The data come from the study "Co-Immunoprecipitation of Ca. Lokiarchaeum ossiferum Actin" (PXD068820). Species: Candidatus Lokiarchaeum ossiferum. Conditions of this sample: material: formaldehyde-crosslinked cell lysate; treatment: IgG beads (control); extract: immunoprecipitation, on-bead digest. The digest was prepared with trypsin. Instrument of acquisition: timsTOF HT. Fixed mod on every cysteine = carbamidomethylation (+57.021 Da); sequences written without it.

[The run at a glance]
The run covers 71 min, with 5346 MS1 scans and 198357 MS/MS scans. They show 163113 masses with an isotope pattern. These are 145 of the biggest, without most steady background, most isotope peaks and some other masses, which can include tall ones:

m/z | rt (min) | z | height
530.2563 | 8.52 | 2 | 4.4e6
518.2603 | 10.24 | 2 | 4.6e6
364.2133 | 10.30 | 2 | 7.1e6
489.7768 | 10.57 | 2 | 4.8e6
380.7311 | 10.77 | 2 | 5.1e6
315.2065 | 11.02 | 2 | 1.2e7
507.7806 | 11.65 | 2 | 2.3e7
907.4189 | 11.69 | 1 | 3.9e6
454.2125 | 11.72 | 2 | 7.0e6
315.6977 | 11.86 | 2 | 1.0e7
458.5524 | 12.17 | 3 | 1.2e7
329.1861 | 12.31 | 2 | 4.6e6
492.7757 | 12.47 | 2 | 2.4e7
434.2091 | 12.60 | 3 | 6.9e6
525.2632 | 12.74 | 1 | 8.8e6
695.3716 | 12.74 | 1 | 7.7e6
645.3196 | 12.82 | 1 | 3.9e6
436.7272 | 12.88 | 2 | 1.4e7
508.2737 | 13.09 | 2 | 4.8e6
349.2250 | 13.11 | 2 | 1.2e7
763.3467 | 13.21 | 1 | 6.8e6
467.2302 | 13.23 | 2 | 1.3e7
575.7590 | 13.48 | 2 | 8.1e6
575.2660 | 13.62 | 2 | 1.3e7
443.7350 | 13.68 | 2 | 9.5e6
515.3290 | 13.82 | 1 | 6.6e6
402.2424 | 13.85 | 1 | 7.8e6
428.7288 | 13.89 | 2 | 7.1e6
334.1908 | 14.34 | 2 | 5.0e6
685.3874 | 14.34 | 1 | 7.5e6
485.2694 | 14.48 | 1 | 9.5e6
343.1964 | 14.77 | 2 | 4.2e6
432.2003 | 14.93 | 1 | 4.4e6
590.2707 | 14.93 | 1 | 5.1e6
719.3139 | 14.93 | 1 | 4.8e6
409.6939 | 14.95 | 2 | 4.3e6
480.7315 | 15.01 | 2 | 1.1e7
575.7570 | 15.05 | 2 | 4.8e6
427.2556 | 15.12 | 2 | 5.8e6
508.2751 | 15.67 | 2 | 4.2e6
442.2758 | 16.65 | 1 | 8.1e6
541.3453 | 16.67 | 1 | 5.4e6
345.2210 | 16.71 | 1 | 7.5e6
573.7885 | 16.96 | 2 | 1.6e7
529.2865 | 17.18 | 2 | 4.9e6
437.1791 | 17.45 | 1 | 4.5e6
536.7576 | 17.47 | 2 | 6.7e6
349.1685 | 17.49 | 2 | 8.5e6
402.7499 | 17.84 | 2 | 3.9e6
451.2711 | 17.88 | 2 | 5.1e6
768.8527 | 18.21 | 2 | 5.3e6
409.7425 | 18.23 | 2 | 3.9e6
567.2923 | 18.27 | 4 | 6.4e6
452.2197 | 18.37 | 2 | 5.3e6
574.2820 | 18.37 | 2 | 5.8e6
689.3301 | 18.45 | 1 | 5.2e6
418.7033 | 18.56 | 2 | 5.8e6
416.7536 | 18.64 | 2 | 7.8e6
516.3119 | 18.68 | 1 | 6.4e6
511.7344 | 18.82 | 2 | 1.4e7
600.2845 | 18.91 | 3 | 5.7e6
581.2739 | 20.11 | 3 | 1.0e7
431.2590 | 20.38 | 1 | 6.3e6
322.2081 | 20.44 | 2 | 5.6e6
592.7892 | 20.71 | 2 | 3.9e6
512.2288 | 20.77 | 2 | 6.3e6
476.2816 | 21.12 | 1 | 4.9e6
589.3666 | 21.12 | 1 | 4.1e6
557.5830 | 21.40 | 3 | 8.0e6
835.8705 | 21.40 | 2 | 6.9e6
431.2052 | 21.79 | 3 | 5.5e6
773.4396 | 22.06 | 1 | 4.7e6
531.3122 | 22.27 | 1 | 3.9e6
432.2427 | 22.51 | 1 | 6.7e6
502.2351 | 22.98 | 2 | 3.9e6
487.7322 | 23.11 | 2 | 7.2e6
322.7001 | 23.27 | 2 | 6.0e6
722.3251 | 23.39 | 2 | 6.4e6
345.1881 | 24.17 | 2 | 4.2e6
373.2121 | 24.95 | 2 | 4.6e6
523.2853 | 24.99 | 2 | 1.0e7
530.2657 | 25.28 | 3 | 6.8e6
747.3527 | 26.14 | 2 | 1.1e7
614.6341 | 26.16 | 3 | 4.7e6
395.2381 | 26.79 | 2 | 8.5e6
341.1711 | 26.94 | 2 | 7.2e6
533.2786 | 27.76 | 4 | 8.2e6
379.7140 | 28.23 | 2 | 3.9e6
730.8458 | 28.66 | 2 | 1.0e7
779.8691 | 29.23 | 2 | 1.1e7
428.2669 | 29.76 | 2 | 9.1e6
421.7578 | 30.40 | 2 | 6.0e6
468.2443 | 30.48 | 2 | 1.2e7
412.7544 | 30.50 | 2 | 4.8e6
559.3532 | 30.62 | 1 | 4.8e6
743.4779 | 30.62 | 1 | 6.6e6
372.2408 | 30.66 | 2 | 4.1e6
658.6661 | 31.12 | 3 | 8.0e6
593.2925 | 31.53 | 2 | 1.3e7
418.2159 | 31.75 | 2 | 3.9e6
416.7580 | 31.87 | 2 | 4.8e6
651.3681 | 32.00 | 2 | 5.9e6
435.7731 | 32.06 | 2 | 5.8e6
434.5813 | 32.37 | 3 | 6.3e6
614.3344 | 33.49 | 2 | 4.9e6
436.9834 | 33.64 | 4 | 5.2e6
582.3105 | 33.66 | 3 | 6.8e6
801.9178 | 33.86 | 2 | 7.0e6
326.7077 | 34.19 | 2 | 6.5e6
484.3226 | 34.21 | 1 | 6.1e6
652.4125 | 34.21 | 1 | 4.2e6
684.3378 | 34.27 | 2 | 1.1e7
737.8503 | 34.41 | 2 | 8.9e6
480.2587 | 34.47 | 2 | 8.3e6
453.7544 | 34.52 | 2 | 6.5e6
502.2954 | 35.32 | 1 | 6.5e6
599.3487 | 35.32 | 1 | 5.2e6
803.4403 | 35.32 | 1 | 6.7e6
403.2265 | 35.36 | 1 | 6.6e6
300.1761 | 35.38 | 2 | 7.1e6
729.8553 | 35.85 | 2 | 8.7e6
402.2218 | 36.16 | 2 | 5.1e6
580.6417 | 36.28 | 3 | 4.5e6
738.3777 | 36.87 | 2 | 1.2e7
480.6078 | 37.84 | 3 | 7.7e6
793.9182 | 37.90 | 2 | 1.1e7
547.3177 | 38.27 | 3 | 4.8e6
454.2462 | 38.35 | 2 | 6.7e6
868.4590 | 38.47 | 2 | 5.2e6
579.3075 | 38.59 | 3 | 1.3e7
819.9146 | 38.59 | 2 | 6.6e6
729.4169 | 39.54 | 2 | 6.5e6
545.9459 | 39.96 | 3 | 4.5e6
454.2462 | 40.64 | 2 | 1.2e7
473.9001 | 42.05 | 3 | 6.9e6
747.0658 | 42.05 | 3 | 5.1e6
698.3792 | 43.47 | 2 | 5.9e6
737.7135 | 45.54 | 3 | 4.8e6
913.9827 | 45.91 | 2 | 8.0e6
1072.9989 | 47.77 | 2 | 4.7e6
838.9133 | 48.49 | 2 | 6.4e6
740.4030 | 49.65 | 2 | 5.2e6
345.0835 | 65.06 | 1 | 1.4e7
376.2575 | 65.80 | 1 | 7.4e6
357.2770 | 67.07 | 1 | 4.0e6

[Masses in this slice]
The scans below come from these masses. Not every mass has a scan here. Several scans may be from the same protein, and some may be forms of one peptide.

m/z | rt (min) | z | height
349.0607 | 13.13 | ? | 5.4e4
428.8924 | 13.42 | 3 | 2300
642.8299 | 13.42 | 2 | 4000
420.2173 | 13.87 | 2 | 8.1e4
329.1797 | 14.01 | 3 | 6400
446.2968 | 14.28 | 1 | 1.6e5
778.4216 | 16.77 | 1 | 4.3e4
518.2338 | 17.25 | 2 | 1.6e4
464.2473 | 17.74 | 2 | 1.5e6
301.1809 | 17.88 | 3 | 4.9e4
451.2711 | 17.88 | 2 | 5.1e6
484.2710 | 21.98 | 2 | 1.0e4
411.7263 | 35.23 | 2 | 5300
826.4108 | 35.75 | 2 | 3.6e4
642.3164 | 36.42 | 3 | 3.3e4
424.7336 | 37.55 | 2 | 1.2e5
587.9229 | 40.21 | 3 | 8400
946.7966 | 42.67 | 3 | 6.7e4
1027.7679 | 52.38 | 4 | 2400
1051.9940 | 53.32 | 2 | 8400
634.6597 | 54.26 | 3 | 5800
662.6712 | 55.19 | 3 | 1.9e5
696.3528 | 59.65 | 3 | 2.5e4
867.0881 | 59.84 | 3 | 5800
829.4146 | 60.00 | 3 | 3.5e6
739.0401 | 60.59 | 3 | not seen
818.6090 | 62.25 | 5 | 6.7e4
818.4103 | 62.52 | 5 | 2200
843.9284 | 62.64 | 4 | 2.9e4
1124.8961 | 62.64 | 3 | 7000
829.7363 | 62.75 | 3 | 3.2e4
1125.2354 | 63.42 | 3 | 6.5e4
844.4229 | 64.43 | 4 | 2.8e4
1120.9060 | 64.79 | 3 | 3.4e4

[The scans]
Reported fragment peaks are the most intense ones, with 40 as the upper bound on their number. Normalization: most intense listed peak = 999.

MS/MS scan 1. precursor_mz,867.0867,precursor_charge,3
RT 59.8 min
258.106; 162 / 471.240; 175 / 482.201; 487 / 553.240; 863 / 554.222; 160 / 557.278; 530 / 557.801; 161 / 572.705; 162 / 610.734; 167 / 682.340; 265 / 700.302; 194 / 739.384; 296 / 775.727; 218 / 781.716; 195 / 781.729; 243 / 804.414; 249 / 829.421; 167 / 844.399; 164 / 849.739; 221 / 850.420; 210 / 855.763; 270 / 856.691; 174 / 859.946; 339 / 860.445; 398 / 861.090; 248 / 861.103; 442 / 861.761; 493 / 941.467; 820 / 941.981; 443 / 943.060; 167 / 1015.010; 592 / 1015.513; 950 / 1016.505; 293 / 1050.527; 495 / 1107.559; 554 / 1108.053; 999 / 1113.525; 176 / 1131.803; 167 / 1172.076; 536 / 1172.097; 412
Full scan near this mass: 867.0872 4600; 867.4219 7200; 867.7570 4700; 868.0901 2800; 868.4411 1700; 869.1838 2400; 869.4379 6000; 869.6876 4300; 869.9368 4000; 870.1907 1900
Candidates, best first:
1. EQQNAFYEILHLPNLNEEQRN: 0.90
Annotation: b2 = 258.106, b4-H2O = 482.201, b5-H2O = 553.240, b5-NH3 = 554.222, y11(2+) = 682.340, b6-H2O = 700.302, y14(2+) = 859.946, y14(2+) iso1 = 860.445, precursor-H2O(3+) = 861.090, y15(2+) = 941.467, y16(2+) = 1015.010, y16(2+) iso1 = 1015.513, y17(2+) = 1050.527, y18(2+) = 1107.559, y18(2+) iso1 = 1108.053, y9 = 1113.525

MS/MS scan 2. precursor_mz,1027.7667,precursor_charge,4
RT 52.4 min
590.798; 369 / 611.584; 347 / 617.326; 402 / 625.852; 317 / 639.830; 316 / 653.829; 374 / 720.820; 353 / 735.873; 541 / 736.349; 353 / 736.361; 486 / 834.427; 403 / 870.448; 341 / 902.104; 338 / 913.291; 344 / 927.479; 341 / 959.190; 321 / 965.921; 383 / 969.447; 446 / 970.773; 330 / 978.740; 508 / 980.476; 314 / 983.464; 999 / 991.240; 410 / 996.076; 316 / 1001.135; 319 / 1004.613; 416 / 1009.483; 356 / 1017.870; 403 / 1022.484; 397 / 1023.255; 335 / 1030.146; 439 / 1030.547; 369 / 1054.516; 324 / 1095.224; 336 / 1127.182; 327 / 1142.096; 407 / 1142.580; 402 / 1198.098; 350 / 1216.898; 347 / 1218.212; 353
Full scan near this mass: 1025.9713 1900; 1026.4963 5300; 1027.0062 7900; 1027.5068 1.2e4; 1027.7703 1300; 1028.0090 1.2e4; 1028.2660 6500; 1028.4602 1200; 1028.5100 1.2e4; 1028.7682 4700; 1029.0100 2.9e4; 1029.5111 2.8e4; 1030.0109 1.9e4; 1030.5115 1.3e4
Candidates, best first: no peptide assigned

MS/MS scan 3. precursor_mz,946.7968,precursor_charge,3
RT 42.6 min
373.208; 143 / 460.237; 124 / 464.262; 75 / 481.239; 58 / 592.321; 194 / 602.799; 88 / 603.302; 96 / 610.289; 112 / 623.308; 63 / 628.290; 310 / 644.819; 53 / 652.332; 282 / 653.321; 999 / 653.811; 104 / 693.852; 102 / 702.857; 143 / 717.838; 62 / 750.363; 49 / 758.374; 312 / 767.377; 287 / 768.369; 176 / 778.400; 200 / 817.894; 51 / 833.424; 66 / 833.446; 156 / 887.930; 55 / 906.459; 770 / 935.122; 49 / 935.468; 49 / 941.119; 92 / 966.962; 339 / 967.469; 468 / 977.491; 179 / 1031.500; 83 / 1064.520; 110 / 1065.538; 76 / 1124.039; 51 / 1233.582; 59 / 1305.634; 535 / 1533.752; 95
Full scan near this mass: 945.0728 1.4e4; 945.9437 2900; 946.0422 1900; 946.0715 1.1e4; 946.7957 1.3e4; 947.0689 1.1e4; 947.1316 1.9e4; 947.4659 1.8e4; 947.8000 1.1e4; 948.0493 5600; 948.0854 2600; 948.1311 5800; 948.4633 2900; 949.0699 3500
Candidates, best first: none found

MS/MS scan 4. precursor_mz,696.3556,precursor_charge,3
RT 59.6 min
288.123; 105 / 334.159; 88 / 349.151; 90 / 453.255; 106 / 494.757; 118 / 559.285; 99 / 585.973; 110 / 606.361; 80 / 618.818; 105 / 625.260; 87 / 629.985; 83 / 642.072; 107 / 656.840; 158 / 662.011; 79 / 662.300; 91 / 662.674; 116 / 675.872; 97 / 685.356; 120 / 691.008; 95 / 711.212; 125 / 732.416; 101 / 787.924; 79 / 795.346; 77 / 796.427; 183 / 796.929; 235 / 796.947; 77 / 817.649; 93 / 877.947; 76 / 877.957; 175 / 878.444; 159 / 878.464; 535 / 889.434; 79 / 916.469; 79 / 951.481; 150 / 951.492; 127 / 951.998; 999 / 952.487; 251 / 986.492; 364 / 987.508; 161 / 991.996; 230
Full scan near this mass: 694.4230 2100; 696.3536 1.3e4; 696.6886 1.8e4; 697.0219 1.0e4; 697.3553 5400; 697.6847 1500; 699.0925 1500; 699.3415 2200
Candidates, best first:
1. NAFYEILHLPNLTEEQR: 0.99
Annotation: b8(2+) = 494.757, y10(2+) = 618.818, b5 = 625.260, b11(2+) = 656.840, y5 = 662.300, y13-NH3(2+) = 787.924, y13(2+) = 796.427, y13(2+) iso1 = 796.929, y14(2+) = 877.957, y7 = 889.434, y15(2+) = 951.492, y8 = 986.492

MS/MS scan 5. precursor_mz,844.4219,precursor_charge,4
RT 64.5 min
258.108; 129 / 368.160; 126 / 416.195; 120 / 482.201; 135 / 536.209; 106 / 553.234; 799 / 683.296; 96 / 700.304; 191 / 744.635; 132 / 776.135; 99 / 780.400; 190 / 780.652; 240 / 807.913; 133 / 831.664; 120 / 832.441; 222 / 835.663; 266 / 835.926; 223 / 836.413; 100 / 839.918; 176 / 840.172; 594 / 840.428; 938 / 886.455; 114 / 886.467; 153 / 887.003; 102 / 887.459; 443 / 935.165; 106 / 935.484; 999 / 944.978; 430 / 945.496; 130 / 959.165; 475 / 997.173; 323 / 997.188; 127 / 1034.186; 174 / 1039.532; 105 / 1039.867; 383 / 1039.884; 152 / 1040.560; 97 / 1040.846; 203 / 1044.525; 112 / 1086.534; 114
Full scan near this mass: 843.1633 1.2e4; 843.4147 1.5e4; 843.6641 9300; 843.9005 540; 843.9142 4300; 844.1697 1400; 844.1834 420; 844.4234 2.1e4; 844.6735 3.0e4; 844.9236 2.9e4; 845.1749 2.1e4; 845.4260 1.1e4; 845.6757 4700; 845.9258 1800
Candidates, best first:
1. EQQNAFYEILHLPN[+0.9840]LNEEQRN[+0.9840]GFIQSLK: 0.15
2. EQQNAFYEILHLPNLN[+0.9840]EEQRN[+0.9840]GFIQSLK: 0.10
3. EQQNAFYEILHLPNLNEEQRN[+0.9840]GFIQ[+0.9840]SLK: 0.10
4. EQQNAFYEILHLPNLNEEQ[+0.9840]RN[+0.9840]GFIQSLK: 0.10
The doubt is over which residue is modified.
Annotation (first sequence): b2 = 258.108, b3-H2O = 368.160, b4-H2O = 482.201, b5-H2O = 553.234, b6-H2O = 700.304, precursor-H2O(4+) = 839.918, precursor-NH3(4+) = 840.172, precursor-NH3(4+) iso1 = 840.428, y22(3+) = 886.455, y15-H2O(2+) = 887.459, y23(3+) = 935.484, y16(2+) = 944.978, y24(3+) = 959.165, y25(3+) = 997.173, y26(3+) = 1039.867

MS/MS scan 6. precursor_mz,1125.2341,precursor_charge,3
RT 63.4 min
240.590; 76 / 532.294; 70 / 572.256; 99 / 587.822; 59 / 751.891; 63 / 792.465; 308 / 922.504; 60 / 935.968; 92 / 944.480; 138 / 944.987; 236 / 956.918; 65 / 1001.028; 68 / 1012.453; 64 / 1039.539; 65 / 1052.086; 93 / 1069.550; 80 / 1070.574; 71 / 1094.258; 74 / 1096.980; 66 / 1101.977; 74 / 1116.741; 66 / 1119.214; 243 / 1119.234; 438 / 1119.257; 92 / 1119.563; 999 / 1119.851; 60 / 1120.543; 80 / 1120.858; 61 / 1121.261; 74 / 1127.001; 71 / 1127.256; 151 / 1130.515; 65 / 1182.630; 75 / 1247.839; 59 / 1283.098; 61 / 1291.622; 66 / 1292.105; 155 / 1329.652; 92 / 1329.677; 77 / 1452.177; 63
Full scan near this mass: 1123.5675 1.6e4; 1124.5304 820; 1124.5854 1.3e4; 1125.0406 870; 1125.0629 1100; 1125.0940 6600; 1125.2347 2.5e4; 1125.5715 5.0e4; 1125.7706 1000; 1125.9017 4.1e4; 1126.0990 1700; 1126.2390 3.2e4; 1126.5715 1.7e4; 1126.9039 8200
Candidates, best first:
1. EQQNAFYEILHLPNLNEEQRN[+0.9840]GFIQSLK: 0.55
Annotation: y9(2+) = 532.294, y10-NH3(2+) = 587.822, y7 = 792.465, y16-NH3(2+) = 935.968, y16(2+) = 944.480, y16(2+) iso1 = 944.987, y17(2+) = 1001.028, y18(2+) = 1069.550, precursor-H2O(3+) = 1119.234, precursor-NH3(3+) = 1119.563, y20(2+) = 1182.630, b21-NH3(2+) = 1283.098, b21(2+) = 1291.622

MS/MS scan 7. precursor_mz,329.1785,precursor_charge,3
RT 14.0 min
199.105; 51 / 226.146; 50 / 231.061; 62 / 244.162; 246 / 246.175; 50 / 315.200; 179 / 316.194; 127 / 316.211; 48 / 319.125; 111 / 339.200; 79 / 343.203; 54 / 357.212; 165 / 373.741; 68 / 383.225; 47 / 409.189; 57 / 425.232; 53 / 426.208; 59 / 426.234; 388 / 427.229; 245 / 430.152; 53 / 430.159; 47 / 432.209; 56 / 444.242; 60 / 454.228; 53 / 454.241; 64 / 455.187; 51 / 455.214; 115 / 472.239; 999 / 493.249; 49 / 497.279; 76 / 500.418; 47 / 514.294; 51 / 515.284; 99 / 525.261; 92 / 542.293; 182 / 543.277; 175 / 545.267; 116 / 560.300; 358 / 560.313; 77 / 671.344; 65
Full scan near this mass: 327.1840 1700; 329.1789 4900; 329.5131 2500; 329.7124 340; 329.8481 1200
Candidates, best first:
1. KLN[+0.9840]DAQAPK: 0.80
Annotation: internal-N[+0.9840]D = 231.061, y2 = 244.162, y3 = 315.200, b3-H2O = 339.200, b3 = 357.212, y4-NH3 = 426.234, internal-N[+0.9840]DAQ = 430.159, a4 = 444.242, b4-H2O = 454.228, b4-NH3 = 455.214, b4 = 472.239, y5-NH3 = 497.279, y5 = 514.294, a5 = 515.284, b5-H2O = 525.261, b5 = 543.277, b6 = 671.344

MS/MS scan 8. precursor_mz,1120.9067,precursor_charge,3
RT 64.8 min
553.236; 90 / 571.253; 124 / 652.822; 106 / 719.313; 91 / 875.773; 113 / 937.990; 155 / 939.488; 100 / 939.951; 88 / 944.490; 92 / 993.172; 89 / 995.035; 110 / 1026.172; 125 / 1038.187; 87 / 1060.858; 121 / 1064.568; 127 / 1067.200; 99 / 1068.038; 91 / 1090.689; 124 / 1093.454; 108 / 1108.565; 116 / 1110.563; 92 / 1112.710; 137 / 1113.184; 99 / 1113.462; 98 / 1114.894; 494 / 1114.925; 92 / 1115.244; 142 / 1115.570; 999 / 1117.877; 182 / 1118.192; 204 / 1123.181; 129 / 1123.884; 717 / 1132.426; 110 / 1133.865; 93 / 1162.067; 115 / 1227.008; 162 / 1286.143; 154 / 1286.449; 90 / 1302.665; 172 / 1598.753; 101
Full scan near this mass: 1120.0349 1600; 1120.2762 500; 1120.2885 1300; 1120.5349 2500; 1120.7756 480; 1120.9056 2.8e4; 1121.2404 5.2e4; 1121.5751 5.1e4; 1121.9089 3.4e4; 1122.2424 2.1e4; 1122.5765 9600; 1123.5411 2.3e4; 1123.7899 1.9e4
Candidates, best first:
1. EQQNAFYEILHLPNLTEEQRN[+0.9840]GFIQSLK: 0.35
2. EQQNAFYEILHLPN[+0.9840]LTEEQRNGFIQSLK: 0.05
3. EQQNAFYEILHLPNLTEEQ[+0.9840]RNGFIQSLK: 0.05
4. EQQNAFYEILHLPNLTEEQRNGFIQ[+0.9840]SLK: 0.05
The doubt is over which residue is modified.
Annotation (first sequence): b5-H2O = 553.236, b5 = 571.253, y16(2+) = 937.990, precursor-H2O(3+) = 1114.894, precursor-NH3(3+) = 1115.244, y11-H2O = 1302.665

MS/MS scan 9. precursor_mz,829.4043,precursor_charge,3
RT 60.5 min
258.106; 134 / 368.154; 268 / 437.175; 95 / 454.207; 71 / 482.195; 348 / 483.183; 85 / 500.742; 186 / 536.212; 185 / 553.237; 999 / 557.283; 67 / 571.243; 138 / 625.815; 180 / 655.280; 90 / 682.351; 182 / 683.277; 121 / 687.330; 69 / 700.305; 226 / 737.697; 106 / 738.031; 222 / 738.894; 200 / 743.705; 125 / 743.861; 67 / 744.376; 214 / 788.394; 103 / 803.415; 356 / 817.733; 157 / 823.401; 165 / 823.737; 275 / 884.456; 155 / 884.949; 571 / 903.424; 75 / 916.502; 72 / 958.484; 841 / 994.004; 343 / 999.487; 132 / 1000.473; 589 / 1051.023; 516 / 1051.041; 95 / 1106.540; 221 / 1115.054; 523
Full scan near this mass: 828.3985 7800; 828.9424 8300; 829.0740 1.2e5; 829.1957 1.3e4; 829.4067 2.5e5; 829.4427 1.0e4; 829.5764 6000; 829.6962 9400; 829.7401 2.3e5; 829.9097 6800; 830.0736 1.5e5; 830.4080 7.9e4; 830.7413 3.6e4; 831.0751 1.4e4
Against scan 1, the neutral mass is about 113.05 Da lighter. The peaks in common include scan 1's b2. Moved by the same mass, divided by the ion's charge: that scan's y9 to 1000.473 (y8 here), y11(2+) to 625.815 (y10(2+) here), y14(2+) to 803.415 (y13(2+) here), y15(2+) to 884.949 (y14(2+) here), y16(2+) to 958.484 (y15(2+) here).
Candidates, best first:
1. EQQNAFYEILHLPN[+0.9840]LNEEQR: 0.85
2. EQQNAFYEILHLPNLN[+0.9840]EEQR: 0.05
The doubt is over which residue is modified.
Annotation (first sequence): b2 = 258.106, b3-H2O = 368.154, b4-H2O = 482.195, b4-NH3 = 483.183, y8(2+) = 500.742, b5-H2O = 553.237, y9(2+) = 557.283, b5 = 571.243, y10(2+) = 625.815, y11(2+) = 682.351, b11(2+) = 687.330, b6-H2O = 700.305, y12(2+) = 738.894, y18(3+) = 743.705, b12(2+) = 743.861, y6 = 788.394, y13(2+) = 803.415, precursor-H2O(3+) = 823.401, precursor-NH3(3+) = 823.737, y14(2+) = 884.949, y7 = 903.424, y15(2+) = 958.484, y16(2+) = 994.004, y8 = 1000.473, y17(2+) = 1051.023, y18-NH3(2+) = 1106.540, y18(2+) = 1115.054

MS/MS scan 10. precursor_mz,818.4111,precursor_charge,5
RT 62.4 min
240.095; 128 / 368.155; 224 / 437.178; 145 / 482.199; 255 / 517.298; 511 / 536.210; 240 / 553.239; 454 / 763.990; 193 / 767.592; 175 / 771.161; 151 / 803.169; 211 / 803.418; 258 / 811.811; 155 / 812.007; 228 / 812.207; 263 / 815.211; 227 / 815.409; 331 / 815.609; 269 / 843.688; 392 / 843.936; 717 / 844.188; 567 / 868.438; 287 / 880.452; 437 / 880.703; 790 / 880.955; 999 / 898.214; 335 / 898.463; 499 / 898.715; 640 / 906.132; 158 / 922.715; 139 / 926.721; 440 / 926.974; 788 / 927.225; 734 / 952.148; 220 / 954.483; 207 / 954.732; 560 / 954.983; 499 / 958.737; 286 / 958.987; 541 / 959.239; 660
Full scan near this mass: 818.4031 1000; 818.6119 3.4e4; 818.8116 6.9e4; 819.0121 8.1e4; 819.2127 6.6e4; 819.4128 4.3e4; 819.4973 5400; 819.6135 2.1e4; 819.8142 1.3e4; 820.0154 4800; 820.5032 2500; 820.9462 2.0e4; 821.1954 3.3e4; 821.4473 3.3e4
Candidates, best first:
1. EQQNAFYEILHLPNLTEEQRNGFIQSLKDDPSVSK: 0.60
Annotation: b2-H2O = 240.095, b3-H2O = 368.155, b4-H2O = 482.199, y5 = 517.298, b5-H2O = 553.239

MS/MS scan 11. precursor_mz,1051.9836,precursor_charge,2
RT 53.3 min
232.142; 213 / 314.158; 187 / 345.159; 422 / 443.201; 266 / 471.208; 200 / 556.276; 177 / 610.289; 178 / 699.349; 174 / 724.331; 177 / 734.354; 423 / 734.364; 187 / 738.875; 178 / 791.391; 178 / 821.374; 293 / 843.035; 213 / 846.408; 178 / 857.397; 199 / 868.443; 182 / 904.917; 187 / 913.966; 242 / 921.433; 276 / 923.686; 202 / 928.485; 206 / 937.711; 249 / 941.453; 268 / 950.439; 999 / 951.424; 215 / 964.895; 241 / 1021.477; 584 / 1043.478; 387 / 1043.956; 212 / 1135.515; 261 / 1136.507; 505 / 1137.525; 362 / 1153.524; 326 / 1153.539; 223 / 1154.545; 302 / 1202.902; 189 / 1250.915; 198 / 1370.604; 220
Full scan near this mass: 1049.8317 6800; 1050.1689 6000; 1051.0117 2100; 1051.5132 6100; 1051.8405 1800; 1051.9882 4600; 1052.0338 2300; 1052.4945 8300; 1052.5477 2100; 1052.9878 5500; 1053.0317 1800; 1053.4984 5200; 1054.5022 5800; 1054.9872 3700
Candidates, best first:
1. NMVEFISFNAPENSYQGR: 0.99
Annotation: y2 = 232.142, b3 = 345.159, y5 = 610.289, y6 = 724.331, b6 = 734.354, b7 = 821.374, y8 = 950.439, b8-NH3 = 951.424, y9 = 1021.477, precursor-NH3(2+) = 1043.478, y10 = 1135.515, b10-NH3 = 1136.507, b10 = 1153.539, b10 iso1 = 1154.545

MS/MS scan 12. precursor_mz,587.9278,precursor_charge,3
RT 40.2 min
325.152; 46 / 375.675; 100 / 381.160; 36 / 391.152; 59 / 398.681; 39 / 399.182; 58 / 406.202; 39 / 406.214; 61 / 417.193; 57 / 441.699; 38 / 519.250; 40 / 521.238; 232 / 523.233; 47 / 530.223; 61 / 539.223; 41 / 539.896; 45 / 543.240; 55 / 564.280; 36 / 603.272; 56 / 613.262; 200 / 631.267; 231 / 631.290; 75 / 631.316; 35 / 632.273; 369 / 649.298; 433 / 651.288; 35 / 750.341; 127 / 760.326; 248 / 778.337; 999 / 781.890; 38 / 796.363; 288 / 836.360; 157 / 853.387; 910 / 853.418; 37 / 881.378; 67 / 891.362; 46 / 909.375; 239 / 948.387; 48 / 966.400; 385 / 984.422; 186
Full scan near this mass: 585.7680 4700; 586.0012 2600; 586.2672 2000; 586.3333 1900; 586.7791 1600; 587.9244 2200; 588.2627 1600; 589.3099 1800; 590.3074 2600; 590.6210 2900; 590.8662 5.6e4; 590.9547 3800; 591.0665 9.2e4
Candidates, best first:
1. EERDTFMGFQDVCK: 0.99
Annotation: y5(2+) = 325.152, b6-NH3(2+) = 381.160, y6(2+) = 398.681, y3 = 406.214, y4 = 521.238, b4 = 530.223, a5 = 603.272, b5-H2O = 613.262, b5 = 631.267, y5-H2O = 631.290, y5-NH3 = 632.273, y5 = 649.298, a6 = 750.341, b6-H2O = 760.326, b6 = 778.337, y6 = 796.363, y7-NH3 = 836.360, y7 = 853.387, precursor(2+) = 881.378, b7-H2O = 891.362, b7 = 909.375, b8-H2O = 948.387, b8 = 966.400, y8 = 984.422

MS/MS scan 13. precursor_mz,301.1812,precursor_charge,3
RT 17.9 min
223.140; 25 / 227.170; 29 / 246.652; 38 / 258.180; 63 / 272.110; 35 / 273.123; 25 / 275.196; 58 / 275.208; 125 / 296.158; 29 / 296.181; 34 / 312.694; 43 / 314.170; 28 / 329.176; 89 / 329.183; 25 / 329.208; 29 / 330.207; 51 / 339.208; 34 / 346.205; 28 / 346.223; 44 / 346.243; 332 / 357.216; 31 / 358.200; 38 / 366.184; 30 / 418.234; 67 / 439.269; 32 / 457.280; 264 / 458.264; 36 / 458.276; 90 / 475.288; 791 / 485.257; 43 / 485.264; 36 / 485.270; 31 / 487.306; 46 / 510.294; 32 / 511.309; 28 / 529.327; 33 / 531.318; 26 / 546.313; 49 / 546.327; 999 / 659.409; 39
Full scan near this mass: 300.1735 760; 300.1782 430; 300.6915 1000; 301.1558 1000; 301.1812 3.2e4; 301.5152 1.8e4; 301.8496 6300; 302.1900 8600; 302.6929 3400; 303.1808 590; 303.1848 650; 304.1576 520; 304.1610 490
Candidates, best first:
1. EILAEAKK: 0.99
Annotation: y2-NH3 = 258.180, y2 = 275.208, internal-LAE = 314.170, internal-EAK = 329.183, y6(2+) = 330.207, y3 = 346.243, y4-H2O = 457.280, y4-NH3 = 458.264, y4 = 475.288, y5 = 546.327, y6 = 659.409

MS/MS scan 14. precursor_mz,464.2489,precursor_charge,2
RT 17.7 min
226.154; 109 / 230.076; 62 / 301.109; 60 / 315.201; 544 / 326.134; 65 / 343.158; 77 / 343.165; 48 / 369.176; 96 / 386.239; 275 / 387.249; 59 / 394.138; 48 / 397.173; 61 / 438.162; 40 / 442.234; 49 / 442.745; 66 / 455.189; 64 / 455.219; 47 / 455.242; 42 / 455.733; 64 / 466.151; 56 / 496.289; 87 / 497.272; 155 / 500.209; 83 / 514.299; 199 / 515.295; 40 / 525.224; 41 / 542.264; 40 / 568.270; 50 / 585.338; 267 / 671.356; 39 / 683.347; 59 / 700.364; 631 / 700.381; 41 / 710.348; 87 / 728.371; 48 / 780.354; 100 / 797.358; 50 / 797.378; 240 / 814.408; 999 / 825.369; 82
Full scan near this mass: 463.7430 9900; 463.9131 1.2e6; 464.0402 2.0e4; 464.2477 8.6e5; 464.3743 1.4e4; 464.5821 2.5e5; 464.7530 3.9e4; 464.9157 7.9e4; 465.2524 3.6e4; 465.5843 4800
Candidates, best first:
1. LNDAQAPKA: 0.99
Annotation: internal-PK = 226.154, internal-ND = 230.076, y3 = 315.201, b3-NH3 = 326.134, b3 = 343.158, y4 = 386.239, b4-NH3 = 397.173, precursor-H2O(2+) = 455.242, precursor-NH3(2+) = 455.733, y5-NH3 = 497.272, y5 = 514.299, b5-NH3 = 525.224, b5 = 542.264, y6 = 585.338, y7-NH3 = 683.347, y7 = 700.364, b7 = 710.348, y8-NH3 = 797.378, y8 = 814.408

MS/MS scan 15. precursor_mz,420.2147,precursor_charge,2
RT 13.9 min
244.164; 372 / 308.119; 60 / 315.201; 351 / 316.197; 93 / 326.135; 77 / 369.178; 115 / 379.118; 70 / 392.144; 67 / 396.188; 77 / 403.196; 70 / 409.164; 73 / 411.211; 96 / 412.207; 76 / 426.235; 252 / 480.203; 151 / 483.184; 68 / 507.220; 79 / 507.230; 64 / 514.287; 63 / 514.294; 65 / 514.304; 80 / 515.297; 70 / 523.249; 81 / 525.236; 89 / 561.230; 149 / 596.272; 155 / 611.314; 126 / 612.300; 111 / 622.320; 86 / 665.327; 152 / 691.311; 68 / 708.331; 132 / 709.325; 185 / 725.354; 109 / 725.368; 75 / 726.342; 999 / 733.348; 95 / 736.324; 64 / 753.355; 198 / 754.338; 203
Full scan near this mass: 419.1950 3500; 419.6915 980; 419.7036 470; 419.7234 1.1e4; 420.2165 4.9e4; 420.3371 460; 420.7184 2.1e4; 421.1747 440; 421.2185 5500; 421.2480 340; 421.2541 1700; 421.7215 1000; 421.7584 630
Candidates, best first:
1. LN[-17.0265]DAQAPK: 0.65
Annotation: y2 = 244.164, b3-H2O = 308.119, y3 = 315.201, b3 = 326.135, precursor-H2O(2+) = 411.211, y4-NH3 = 426.235, b5-H2O = 507.220, y5 = 514.294, b5 = 525.236, b6 = 596.272, y6-H2O = 611.314, y6-NH3 = 612.300, y7-H2O = 708.331, y7-NH3 = 709.325, y7 = 726.342

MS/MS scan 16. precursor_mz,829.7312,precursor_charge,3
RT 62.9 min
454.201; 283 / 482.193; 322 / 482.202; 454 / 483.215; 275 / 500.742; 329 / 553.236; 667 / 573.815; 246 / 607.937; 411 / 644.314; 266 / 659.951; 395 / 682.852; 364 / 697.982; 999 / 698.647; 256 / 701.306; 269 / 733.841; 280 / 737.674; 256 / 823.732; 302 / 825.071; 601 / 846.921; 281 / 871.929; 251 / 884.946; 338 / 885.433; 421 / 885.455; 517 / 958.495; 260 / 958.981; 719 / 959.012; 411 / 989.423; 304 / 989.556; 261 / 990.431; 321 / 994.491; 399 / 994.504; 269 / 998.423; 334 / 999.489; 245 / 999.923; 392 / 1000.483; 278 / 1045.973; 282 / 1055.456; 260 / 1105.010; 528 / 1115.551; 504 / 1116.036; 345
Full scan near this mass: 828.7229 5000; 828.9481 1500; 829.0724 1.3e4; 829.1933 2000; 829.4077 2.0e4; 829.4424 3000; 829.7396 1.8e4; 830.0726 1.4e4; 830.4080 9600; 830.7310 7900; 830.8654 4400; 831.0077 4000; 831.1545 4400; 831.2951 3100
Candidates, best first: unknown

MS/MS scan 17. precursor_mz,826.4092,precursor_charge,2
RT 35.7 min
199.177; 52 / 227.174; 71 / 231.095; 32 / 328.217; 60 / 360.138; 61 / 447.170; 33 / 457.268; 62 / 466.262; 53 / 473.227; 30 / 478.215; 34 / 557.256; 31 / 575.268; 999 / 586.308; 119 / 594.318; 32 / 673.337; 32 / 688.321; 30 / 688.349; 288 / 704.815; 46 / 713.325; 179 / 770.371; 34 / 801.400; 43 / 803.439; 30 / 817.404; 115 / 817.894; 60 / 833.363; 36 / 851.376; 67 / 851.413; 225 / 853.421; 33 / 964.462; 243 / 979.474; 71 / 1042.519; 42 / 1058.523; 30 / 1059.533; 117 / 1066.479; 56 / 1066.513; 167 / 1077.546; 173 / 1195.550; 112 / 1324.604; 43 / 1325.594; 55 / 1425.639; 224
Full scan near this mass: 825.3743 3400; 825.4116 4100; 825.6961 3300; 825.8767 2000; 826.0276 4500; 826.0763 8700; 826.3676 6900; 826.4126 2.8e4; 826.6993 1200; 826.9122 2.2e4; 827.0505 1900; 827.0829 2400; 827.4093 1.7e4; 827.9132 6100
Candidates, best first:
1. IITEESQYLPESDK: 0.99
Annotation: b2 = 227.174, internal-TEE = 360.138, internal-TEES = 447.170, b4 = 457.268, internal-ITEE = 473.227, y4 = 478.215, y5-H2O = 557.256, y5 = 575.268, b5 = 586.308, b6 = 673.337, y6 = 688.349, y12-NH3(2+) = 704.815, y12(2+) = 713.325, b7 = 801.400, precursor-H2O(2+) = 817.404, precursor-NH3(2+) = 817.894, y7 = 851.413, b8 = 964.462, y8 = 979.474, b9-H2O = 1059.533, y9 = 1066.513, b9 = 1077.546, y10 = 1195.550, y11 = 1324.604, y12 = 1425.639

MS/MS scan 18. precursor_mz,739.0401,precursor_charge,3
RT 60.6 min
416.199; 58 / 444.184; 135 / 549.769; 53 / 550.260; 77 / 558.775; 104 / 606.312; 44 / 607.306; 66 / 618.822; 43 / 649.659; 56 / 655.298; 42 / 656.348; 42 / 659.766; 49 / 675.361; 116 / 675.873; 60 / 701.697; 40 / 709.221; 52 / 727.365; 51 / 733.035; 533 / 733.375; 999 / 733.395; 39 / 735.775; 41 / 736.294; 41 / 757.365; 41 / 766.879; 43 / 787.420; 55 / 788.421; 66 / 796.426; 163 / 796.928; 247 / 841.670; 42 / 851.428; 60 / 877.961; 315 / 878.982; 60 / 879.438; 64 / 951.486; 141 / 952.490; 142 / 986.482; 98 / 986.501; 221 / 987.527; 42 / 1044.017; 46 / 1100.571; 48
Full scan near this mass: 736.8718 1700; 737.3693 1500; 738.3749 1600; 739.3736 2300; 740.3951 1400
Compared with scan 4, the neutral mass is about 128.05 Da heavier. The peaks in common include scan 4's y8, y10(2+), y13(2+), y14(2+) and y15(2+). Moved by the same mass, divided by the ion's charge: scan 4's b8(2+) to 558.775 (b9(2+) here).
Candidates, best first:
1. QNAFYEILHLPNLTEEQR: 0.90
Annotation: b4-NH3 = 444.184, b9-H2O(2+) = 549.769, b9-NH3(2+) = 550.260, b9(2+) = 558.775, b10-H2O(2+) = 606.312, y10(2+) = 618.822, y11(2+) = 675.361, precursor-H2O(3+) = 733.035, precursor-NH3(3+) = 733.375, b6-NH3 = 736.294, y13-H2O(2+) = 787.420, y13(2+) = 796.426, y13(2+) iso1 = 796.928, y14(2+) = 877.961, y15(2+) = 951.486, y8 = 986.482, y17(2+) = 1044.017

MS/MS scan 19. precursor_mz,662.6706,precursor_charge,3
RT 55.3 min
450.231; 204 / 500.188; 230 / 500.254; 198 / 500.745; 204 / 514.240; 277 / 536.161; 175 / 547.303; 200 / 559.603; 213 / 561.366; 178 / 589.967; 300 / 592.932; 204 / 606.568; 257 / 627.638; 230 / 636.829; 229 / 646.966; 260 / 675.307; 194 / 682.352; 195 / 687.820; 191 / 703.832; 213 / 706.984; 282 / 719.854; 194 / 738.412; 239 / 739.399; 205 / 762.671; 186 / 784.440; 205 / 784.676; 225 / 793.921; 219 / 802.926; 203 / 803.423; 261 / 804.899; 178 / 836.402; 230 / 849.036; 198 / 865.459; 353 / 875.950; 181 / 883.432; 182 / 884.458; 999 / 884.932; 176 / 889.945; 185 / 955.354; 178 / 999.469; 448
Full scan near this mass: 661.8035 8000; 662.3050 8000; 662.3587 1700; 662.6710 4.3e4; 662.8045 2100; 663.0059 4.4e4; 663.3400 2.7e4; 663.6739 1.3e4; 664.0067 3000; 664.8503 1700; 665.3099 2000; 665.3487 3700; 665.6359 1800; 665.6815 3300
Candidates, best first:
1. AFYEILHLPNLNEEQR: 0.45
Annotation: y8(2+) = 500.254, y5 = 675.307, y12(2+) = 738.412, y13-H2O(2+) = 793.921, y13(2+) = 802.926, y13(2+) iso1 = 803.423, y14-NH3(2+) = 875.950, y14(2+) = 884.458, y8 = 999.469

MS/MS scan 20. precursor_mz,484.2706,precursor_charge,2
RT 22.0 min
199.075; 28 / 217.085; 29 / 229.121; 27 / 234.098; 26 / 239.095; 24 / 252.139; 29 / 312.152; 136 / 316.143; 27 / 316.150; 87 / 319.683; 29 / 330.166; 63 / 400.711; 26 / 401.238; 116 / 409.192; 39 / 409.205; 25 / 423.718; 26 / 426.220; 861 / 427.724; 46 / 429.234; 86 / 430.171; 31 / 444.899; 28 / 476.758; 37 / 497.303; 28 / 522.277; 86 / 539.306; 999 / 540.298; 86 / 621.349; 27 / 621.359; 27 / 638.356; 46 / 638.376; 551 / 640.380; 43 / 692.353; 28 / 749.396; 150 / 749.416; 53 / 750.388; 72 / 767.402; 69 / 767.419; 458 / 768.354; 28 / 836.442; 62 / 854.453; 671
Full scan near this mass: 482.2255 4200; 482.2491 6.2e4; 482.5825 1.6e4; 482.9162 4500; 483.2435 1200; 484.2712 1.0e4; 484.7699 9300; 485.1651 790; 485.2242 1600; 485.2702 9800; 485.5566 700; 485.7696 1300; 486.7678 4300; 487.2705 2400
Candidates, best first:
1. LSEVLGGHR: 0.99
Annotation: b3-H2O = 312.152, internal-SEV = 316.150, b3 = 330.166, a4 = 401.238, y4-NH3 = 409.192, y4 = 426.220, y8(2+) = 427.724, b4 = 429.234, y5-NH3 = 522.277, y5 = 539.306, y6-NH3 = 621.349, b7-H2O = 638.356, y6 = 638.376, y7-H2O = 749.396, y7-NH3 = 750.388, y7 = 767.419, y8-H2O = 836.442, y8 = 854.453

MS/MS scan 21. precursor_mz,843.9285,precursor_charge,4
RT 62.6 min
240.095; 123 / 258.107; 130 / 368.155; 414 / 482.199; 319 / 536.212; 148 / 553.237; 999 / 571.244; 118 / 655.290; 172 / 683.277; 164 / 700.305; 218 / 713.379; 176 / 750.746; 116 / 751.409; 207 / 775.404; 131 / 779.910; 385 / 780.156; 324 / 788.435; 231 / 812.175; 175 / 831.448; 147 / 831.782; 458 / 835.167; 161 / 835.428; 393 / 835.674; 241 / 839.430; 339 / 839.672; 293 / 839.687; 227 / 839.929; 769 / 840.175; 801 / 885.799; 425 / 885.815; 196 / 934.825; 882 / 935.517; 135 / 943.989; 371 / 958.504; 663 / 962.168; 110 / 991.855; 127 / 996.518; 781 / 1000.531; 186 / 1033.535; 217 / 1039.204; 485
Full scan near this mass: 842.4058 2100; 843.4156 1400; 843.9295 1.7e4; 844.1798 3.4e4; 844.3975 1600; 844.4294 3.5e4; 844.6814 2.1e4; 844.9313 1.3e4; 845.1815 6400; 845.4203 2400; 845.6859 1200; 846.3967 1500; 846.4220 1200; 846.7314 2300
Against scan 9, this peptide measures about 886.49 Da heavier. Recurring here: scan 9's b2 and b5. Shifted by that mass, divided by the ion's charge: scan 9's y8(2+) to 943.989 (y16(2+) here), y9(2+) to 1000.531 (y17(2+) here), y18(3+) to 1039.204 (y26(3+) here).
Candidates, best first:
1. EQQNAFYEILHLPNLNEEQRNGFIQSLK: 0.90
Annotation: b2-H2O = 240.095, b2 = 258.107, b3-H2O = 368.155, b4-H2O = 482.199, b5-H2O = 553.237, b5 = 571.244, b6-H2O = 700.305, y19(3+) = 750.746, y20(3+) = 788.435, y21(3+) = 831.448, precursor-H2O(4+) = 839.430, precursor-NH3(4+) = 839.672, precursor-H2O(4+) iso1 = 839.687, precursor-NH3(4+) iso1 = 839.929, precursor-NH3(4+) iso2 = 840.175, y22(3+) = 885.799, y23(3+) = 934.825, y16(2+) = 943.989, y24(3+) = 958.504, y25(3+) = 996.518, y17(2+) = 1000.531, y26(3+) = 1039.204

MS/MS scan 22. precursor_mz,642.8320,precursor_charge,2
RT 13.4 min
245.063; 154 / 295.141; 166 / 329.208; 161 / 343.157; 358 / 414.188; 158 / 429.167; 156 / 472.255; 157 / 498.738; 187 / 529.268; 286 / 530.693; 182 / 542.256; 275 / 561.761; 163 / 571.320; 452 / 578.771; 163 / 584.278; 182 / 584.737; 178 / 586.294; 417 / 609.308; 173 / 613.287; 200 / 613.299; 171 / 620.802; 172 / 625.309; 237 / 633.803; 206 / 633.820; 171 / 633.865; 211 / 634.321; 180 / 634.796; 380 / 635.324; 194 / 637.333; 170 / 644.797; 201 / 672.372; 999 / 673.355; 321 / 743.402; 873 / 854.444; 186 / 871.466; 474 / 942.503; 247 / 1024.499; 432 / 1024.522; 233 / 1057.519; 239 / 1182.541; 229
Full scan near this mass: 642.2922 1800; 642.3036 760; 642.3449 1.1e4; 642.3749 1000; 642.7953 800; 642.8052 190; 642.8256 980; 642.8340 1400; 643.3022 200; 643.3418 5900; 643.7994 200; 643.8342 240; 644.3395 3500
Relative to scan 14, the neutral mass is about 357.17 Da heavier. The peaks in common include that scan's b3 and b5. Shifted by that mass: that scan's y3 to 672.372 (y6 here), y4 to 743.402 (y7 here), y5 to 871.466 (y8 here), y6 to 942.503 (y9 here), y7 to 1057.519 (y10 here).
Candidates, best first:
1. LNDAQAPKADNK: 0.99
Annotation: b3 = 343.157, y10(2+) = 529.268, b5 = 542.256, y11(2+) = 586.294, b6 = 613.299, precursor-H2O(2+) = 633.820, precursor-NH3(2+) = 634.321, y6 = 672.372, y7 = 743.402, y8-NH3 = 854.444, y8 = 871.466, y9 = 942.503, b10 = 1024.499, y10 = 1057.519

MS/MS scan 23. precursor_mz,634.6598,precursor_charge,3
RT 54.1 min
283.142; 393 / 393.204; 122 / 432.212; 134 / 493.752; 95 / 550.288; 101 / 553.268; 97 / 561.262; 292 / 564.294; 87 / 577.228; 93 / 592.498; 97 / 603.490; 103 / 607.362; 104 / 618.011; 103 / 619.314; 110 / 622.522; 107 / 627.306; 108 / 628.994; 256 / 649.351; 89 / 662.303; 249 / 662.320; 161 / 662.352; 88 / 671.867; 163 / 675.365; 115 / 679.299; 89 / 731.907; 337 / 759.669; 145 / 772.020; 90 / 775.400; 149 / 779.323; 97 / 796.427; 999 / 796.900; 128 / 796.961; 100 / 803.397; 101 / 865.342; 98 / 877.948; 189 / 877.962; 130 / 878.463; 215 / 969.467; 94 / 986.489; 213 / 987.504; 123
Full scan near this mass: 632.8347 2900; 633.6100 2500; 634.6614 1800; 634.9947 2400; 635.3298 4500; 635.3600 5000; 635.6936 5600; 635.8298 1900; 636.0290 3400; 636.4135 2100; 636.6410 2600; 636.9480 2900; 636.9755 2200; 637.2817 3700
Compared with scan 4, the neutral mass is about 185.09 Da lighter. The peaks in common include that scan's y5, y8, y13(2+) and y14(2+). Moved by the same mass, divided by the ion's charge: scan 4's b11(2+) to 564.294 (b9(2+) here).
Candidates, best first:
1. FYEILHLPNLTEEQR: 0.99
Annotation: a2 = 283.142, b6-H2O(2+) = 393.204, y3 = 432.212, y8(2+) = 493.752, y9(2+) = 550.288, b4 = 553.268, y4 = 561.262, b9(2+) = 564.294, precursor-NH3(3+) = 628.994, y5 = 662.303, b11-H2O(2+) = 662.352, y11(2+) = 675.365, y12(2+) = 731.907, y6 = 775.400, y13(2+) = 796.427, b6 = 803.397, y14(2+) = 877.962, y14(2+) iso1 = 878.463, y8-NH3 = 969.467, y8 = 986.489

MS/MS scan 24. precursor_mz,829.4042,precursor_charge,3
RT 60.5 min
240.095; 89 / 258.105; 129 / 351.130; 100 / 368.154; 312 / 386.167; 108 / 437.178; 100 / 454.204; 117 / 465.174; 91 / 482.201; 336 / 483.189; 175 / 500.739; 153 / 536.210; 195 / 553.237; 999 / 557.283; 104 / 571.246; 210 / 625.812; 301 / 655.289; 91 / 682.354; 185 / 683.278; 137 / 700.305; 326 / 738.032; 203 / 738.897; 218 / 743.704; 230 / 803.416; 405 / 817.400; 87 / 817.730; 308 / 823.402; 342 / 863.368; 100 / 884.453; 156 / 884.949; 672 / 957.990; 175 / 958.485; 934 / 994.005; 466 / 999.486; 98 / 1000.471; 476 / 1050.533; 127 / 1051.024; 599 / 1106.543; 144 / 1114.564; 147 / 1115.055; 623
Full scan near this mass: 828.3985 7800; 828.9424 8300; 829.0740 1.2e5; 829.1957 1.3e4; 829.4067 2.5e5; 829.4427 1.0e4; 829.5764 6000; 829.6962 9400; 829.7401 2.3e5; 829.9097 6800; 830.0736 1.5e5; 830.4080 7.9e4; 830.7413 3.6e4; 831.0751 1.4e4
Candidates, best first:
1. EQQNAFYEILHLPNLN[+0.9840]EEQR: 0.40
2. EQQNAFYEILHLPN[+0.9840]LNEEQR: 0.30
3. EQQNAFYEILHLPNLNEEQ[+0.9840]R: 0.30
The doubt is over which residue is modified.
Annotation (first sequence): b2 = 258.105, b3-H2O = 368.154, b3 = 386.167, b4-H2O = 482.201, b4-NH3 = 483.189, y8(2+) = 500.739, b5-H2O = 553.237, y9(2+) = 557.283, b5 = 571.246, y10(2+) = 625.812, y11(2+) = 682.354, b6-H2O = 700.305, y12(2+) = 738.897, y18(3+) = 743.704, y13(2+) = 803.416, precursor-H2O(3+) = 823.402, b7-H2O = 863.368, y14(2+) = 884.949, y15(2+) = 958.485, y16(2+) = 994.005, y8 = 1000.471, y17(2+) = 1051.024, y18-NH3(2+) = 1106.543, y18(2+) = 1115.055

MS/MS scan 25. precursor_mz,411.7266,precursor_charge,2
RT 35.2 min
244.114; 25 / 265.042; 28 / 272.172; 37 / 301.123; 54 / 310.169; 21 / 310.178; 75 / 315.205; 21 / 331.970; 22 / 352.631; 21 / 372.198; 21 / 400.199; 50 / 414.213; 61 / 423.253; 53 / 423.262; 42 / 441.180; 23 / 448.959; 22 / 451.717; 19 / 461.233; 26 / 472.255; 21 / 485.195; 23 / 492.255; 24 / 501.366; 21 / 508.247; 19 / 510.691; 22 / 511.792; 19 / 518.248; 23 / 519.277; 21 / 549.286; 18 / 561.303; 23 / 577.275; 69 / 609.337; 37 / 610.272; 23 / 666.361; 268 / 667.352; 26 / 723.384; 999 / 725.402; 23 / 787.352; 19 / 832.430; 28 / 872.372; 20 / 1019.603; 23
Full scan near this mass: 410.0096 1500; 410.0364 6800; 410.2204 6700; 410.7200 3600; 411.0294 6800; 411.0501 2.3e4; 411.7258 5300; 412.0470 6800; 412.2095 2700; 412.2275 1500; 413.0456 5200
Candidates, best first:
1. VGGWLYK: 0.99
Annotation: y2 = 310.178, b4 = 400.199, internal-GGWL = 414.213, y3 = 423.262, y4 = 609.337, y5 = 666.361, y6 = 723.384

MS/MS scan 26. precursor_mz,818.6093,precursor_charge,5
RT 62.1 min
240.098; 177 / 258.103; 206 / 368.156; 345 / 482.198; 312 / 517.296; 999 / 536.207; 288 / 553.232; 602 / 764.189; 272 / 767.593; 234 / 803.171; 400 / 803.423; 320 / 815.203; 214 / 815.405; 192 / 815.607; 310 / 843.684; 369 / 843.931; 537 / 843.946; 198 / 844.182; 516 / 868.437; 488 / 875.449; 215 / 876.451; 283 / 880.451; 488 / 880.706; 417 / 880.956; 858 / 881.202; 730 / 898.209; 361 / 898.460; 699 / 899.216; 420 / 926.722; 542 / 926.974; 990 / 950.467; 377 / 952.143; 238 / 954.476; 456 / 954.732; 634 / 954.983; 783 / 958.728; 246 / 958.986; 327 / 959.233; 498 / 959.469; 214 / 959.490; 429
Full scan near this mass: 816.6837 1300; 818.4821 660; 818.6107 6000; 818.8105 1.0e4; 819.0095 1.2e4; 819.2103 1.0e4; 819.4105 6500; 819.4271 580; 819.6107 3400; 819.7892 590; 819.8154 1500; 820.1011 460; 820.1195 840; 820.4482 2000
Candidates, best first:
1. EQQNAFYEILHLPNLTEEQRN[+0.9840]GFIQSLKDDPSVSK: 0.30
2. EQQNAFYEILHLPNLTEEQRNGFIQSLKDDPSVSK as its M+1 isotope: 0.10
3. EQQNAFYEILHLPN[+0.9840]LTEEQRNGFIQSLKDDPSVSK: 0.05
Annotation (first sequence): b2-H2O = 240.098, b3-H2O = 368.156, b4-H2O = 482.198, y5 = 517.296, b5-H2O = 553.232, precursor-NH3(5+) = 815.203, precursor-NH3(5+) iso1 = 815.405, precursor-NH3(5+) iso2 = 815.607, y23(3+) = 868.437, y8 = 875.449

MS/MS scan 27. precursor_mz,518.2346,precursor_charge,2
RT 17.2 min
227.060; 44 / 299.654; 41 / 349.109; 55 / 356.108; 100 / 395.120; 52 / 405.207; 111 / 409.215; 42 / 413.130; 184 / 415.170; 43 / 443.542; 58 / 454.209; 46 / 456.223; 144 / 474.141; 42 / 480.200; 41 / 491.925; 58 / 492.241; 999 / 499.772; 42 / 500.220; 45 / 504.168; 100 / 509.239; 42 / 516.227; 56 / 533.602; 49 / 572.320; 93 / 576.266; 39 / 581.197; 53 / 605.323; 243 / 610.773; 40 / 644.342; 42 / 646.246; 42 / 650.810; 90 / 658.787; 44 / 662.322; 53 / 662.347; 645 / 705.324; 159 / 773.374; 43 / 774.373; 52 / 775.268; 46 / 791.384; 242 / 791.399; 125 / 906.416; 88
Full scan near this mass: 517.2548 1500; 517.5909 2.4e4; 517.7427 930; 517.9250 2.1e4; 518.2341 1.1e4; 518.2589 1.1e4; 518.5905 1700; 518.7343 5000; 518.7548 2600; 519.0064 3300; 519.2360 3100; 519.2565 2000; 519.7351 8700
Candidates, best first:
1. EDEGLSTER: 0.99
Annotation: b3-H2O = 356.108, y3 = 405.207, b4-H2O = 413.130, y4 = 492.241, y5 = 605.323, y6-H2O = 644.342, y6 = 662.347, y7-H2O = 773.374, y7-NH3 = 774.373, y7 = 791.384, y8 = 906.416

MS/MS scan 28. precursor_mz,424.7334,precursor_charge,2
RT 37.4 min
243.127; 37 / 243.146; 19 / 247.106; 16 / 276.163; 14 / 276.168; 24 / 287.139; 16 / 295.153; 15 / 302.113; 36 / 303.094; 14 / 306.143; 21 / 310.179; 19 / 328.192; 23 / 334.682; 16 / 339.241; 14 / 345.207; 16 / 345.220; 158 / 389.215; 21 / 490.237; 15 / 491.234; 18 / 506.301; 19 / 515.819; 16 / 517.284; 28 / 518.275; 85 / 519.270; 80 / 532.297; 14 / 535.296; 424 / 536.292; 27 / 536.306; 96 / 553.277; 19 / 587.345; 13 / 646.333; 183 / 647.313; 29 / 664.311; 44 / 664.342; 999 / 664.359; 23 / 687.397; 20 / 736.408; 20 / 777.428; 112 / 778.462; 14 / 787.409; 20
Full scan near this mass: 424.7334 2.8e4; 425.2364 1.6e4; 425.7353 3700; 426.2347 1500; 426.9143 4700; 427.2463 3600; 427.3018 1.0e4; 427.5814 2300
Candidates, best first: no reliable match

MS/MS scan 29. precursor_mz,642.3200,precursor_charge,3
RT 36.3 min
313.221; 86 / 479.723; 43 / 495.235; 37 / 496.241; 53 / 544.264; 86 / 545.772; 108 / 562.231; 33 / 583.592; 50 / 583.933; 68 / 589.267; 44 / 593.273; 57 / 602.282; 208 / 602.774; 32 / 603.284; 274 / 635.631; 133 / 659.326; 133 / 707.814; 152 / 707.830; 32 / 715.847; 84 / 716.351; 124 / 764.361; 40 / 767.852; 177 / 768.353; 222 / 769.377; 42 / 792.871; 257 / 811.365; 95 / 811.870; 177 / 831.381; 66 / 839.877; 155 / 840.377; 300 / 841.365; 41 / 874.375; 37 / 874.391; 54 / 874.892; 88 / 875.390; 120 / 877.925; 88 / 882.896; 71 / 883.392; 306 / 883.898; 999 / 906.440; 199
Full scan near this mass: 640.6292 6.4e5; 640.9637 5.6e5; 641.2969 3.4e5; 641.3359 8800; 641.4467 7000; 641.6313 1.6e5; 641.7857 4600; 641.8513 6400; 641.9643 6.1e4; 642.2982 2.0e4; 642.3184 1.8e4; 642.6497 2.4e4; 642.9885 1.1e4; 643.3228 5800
Candidates, best first:
1. IGGIGITEPEHGSDAVNMK: 0.90
Annotation: y9(2+) = 479.723, y6-H2O = 659.326, y13(2+) = 707.814, y7 = 764.361, y15(2+) = 792.871, y17(2+) = 877.925, y18(2+) = 906.440

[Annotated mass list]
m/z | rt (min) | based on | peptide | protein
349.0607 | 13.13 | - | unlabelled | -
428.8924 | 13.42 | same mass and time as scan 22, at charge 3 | LNDAQAPKADNK | spa of Staphylococcus aureus, a contaminant
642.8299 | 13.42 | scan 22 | LNDAQAPKADNK | spa of Staphylococcus aureus, a contaminant
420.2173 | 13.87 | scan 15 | LN[-17.0265]DAQAPK (uncertain) | spa of Staphylococcus aureus, a contaminant, if the peptide is right
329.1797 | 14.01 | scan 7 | KLN[+0.9840]DAQAPK (uncertain) | spa of Staphylococcus aureus, a contaminant, if the peptide is right
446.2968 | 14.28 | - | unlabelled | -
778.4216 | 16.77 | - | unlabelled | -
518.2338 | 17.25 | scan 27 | EDEGLSTER | Crotonobetainyl-CoA reductase (A0ABY6HW85)
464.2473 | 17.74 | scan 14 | LNDAQAPKA | spa of Staphylococcus aureus, a contaminant
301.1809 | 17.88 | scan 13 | EILAEAKK | spa of Staphylococcus aureus, a contaminant
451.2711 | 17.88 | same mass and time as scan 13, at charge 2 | EILAEAKK | spa of Staphylococcus aureus, a contaminant
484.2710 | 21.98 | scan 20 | LSEVLGGHR | Crotonobetainyl-CoA reductase (A0ABY6HW85)
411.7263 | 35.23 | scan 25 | VGGWLYK | glycogen phosphorylase (A0ABY6HNY2)
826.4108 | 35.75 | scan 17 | IITEESQYLPESDK | Crotonobetainyl-CoA reductase (A0ABY6HW85)
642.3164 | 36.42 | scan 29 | IGGIGITEPEHGSDAVNMK | Crotonobetainyl-CoA reductase (A0ABY6HW85)
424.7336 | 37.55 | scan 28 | unlabelled | -
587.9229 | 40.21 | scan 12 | EERDTFMGFQDVCK | Crotonobetainyl-CoA reductase (A0ABY6HW85)
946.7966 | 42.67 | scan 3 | unlabelled | -
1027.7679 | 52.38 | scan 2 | unlabelled | -
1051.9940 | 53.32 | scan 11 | NMVEFISFNAPENSYQGR | Uncharacterized protein (A0ABY6HW77)
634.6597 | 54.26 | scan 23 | FYEILHLPNLTEEQR | spa of Staphylococcus aureus, a contaminant
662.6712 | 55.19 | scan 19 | AFYEILHLPNLNEEQR (only a guess) | spa of Staphylococcus aureus, a contaminant, if the peptide is right
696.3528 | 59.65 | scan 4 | NAFYEILHLPNLTEEQR | spa of Staphylococcus aureus, a contaminant
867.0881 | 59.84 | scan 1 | EQQNAFYEILHLPNLNEEQRN | spa of Staphylococcus aureus, a contaminant
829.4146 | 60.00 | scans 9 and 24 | EQQNAFYEILHLPN[+0.9840]LNEEQR (site uncertain) | spa of Staphylococcus aureus, a contaminant
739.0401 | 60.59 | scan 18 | QNAFYEILHLPNLTEEQR | spa of Staphylococcus aureus, a contaminant
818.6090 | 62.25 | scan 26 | EQQNAFYEILHLPNLTEEQRN[+0.9840]GFIQSLKDDPSVSK (only a guess) | spa of Staphylococcus aureus, a contaminant, if the peptide is right
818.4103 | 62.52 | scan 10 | EQQNAFYEILHLPNLTEEQRNGFIQSLKDDPSVSK (uncertain) | spa of Staphylococcus aureus, a contaminant, if the peptide is right
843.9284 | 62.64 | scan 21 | EQQNAFYEILHLPNLNEEQRNGFIQSLK | spa of Staphylococcus aureus, a contaminant
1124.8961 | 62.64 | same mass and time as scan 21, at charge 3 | EQQNAFYEILHLPNLNEEQRNGFIQSLK | spa of Staphylococcus aureus, a contaminant
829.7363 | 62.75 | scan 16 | unlabelled | -
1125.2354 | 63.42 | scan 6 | EQQNAFYEILHLPNLNEEQRN[+0.9840]GFIQSLK (uncertain) | spa of Staphylococcus aureus, a contaminant, if the peptide is right
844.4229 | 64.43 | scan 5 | EQQNAFYEILHLPN[+0.9840]LNEEQRN[+0.9840]GFIQSLK (only a guess) | spa of Staphylococcus aureus, a contaminant, if the peptide is right
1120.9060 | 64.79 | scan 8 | EQQNAFYEILHLPNLTEEQRN[+0.9840]GFIQSLK (only a guess) | spa of Staphylococcus aureus, a contaminant, if the peptide is right

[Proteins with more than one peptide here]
- Scans 1, 4, 9, 13, 14, 18, 21, 22, 23 and 24: 9 peptides of Immunoglobulin G-binding protein A (spa, P38507, Staphylococcus aureus), a common contaminant. These scans cover residues 219-246, 262-273, 279-296 and 312-319 of its 508 residues. Scans 5, 6, 7, 8, 10, 15, 19 and 26 may belong here too.
- Scans 12, 17, 20, 27 and 29: 5 peptides of Crotonobetainyl-CoA reductase (NEF87_003131, A0ABY6HW85). These scans cover residues 43-56, 148-166, 218-226, 406-414 and 462-475 of its 521 residues.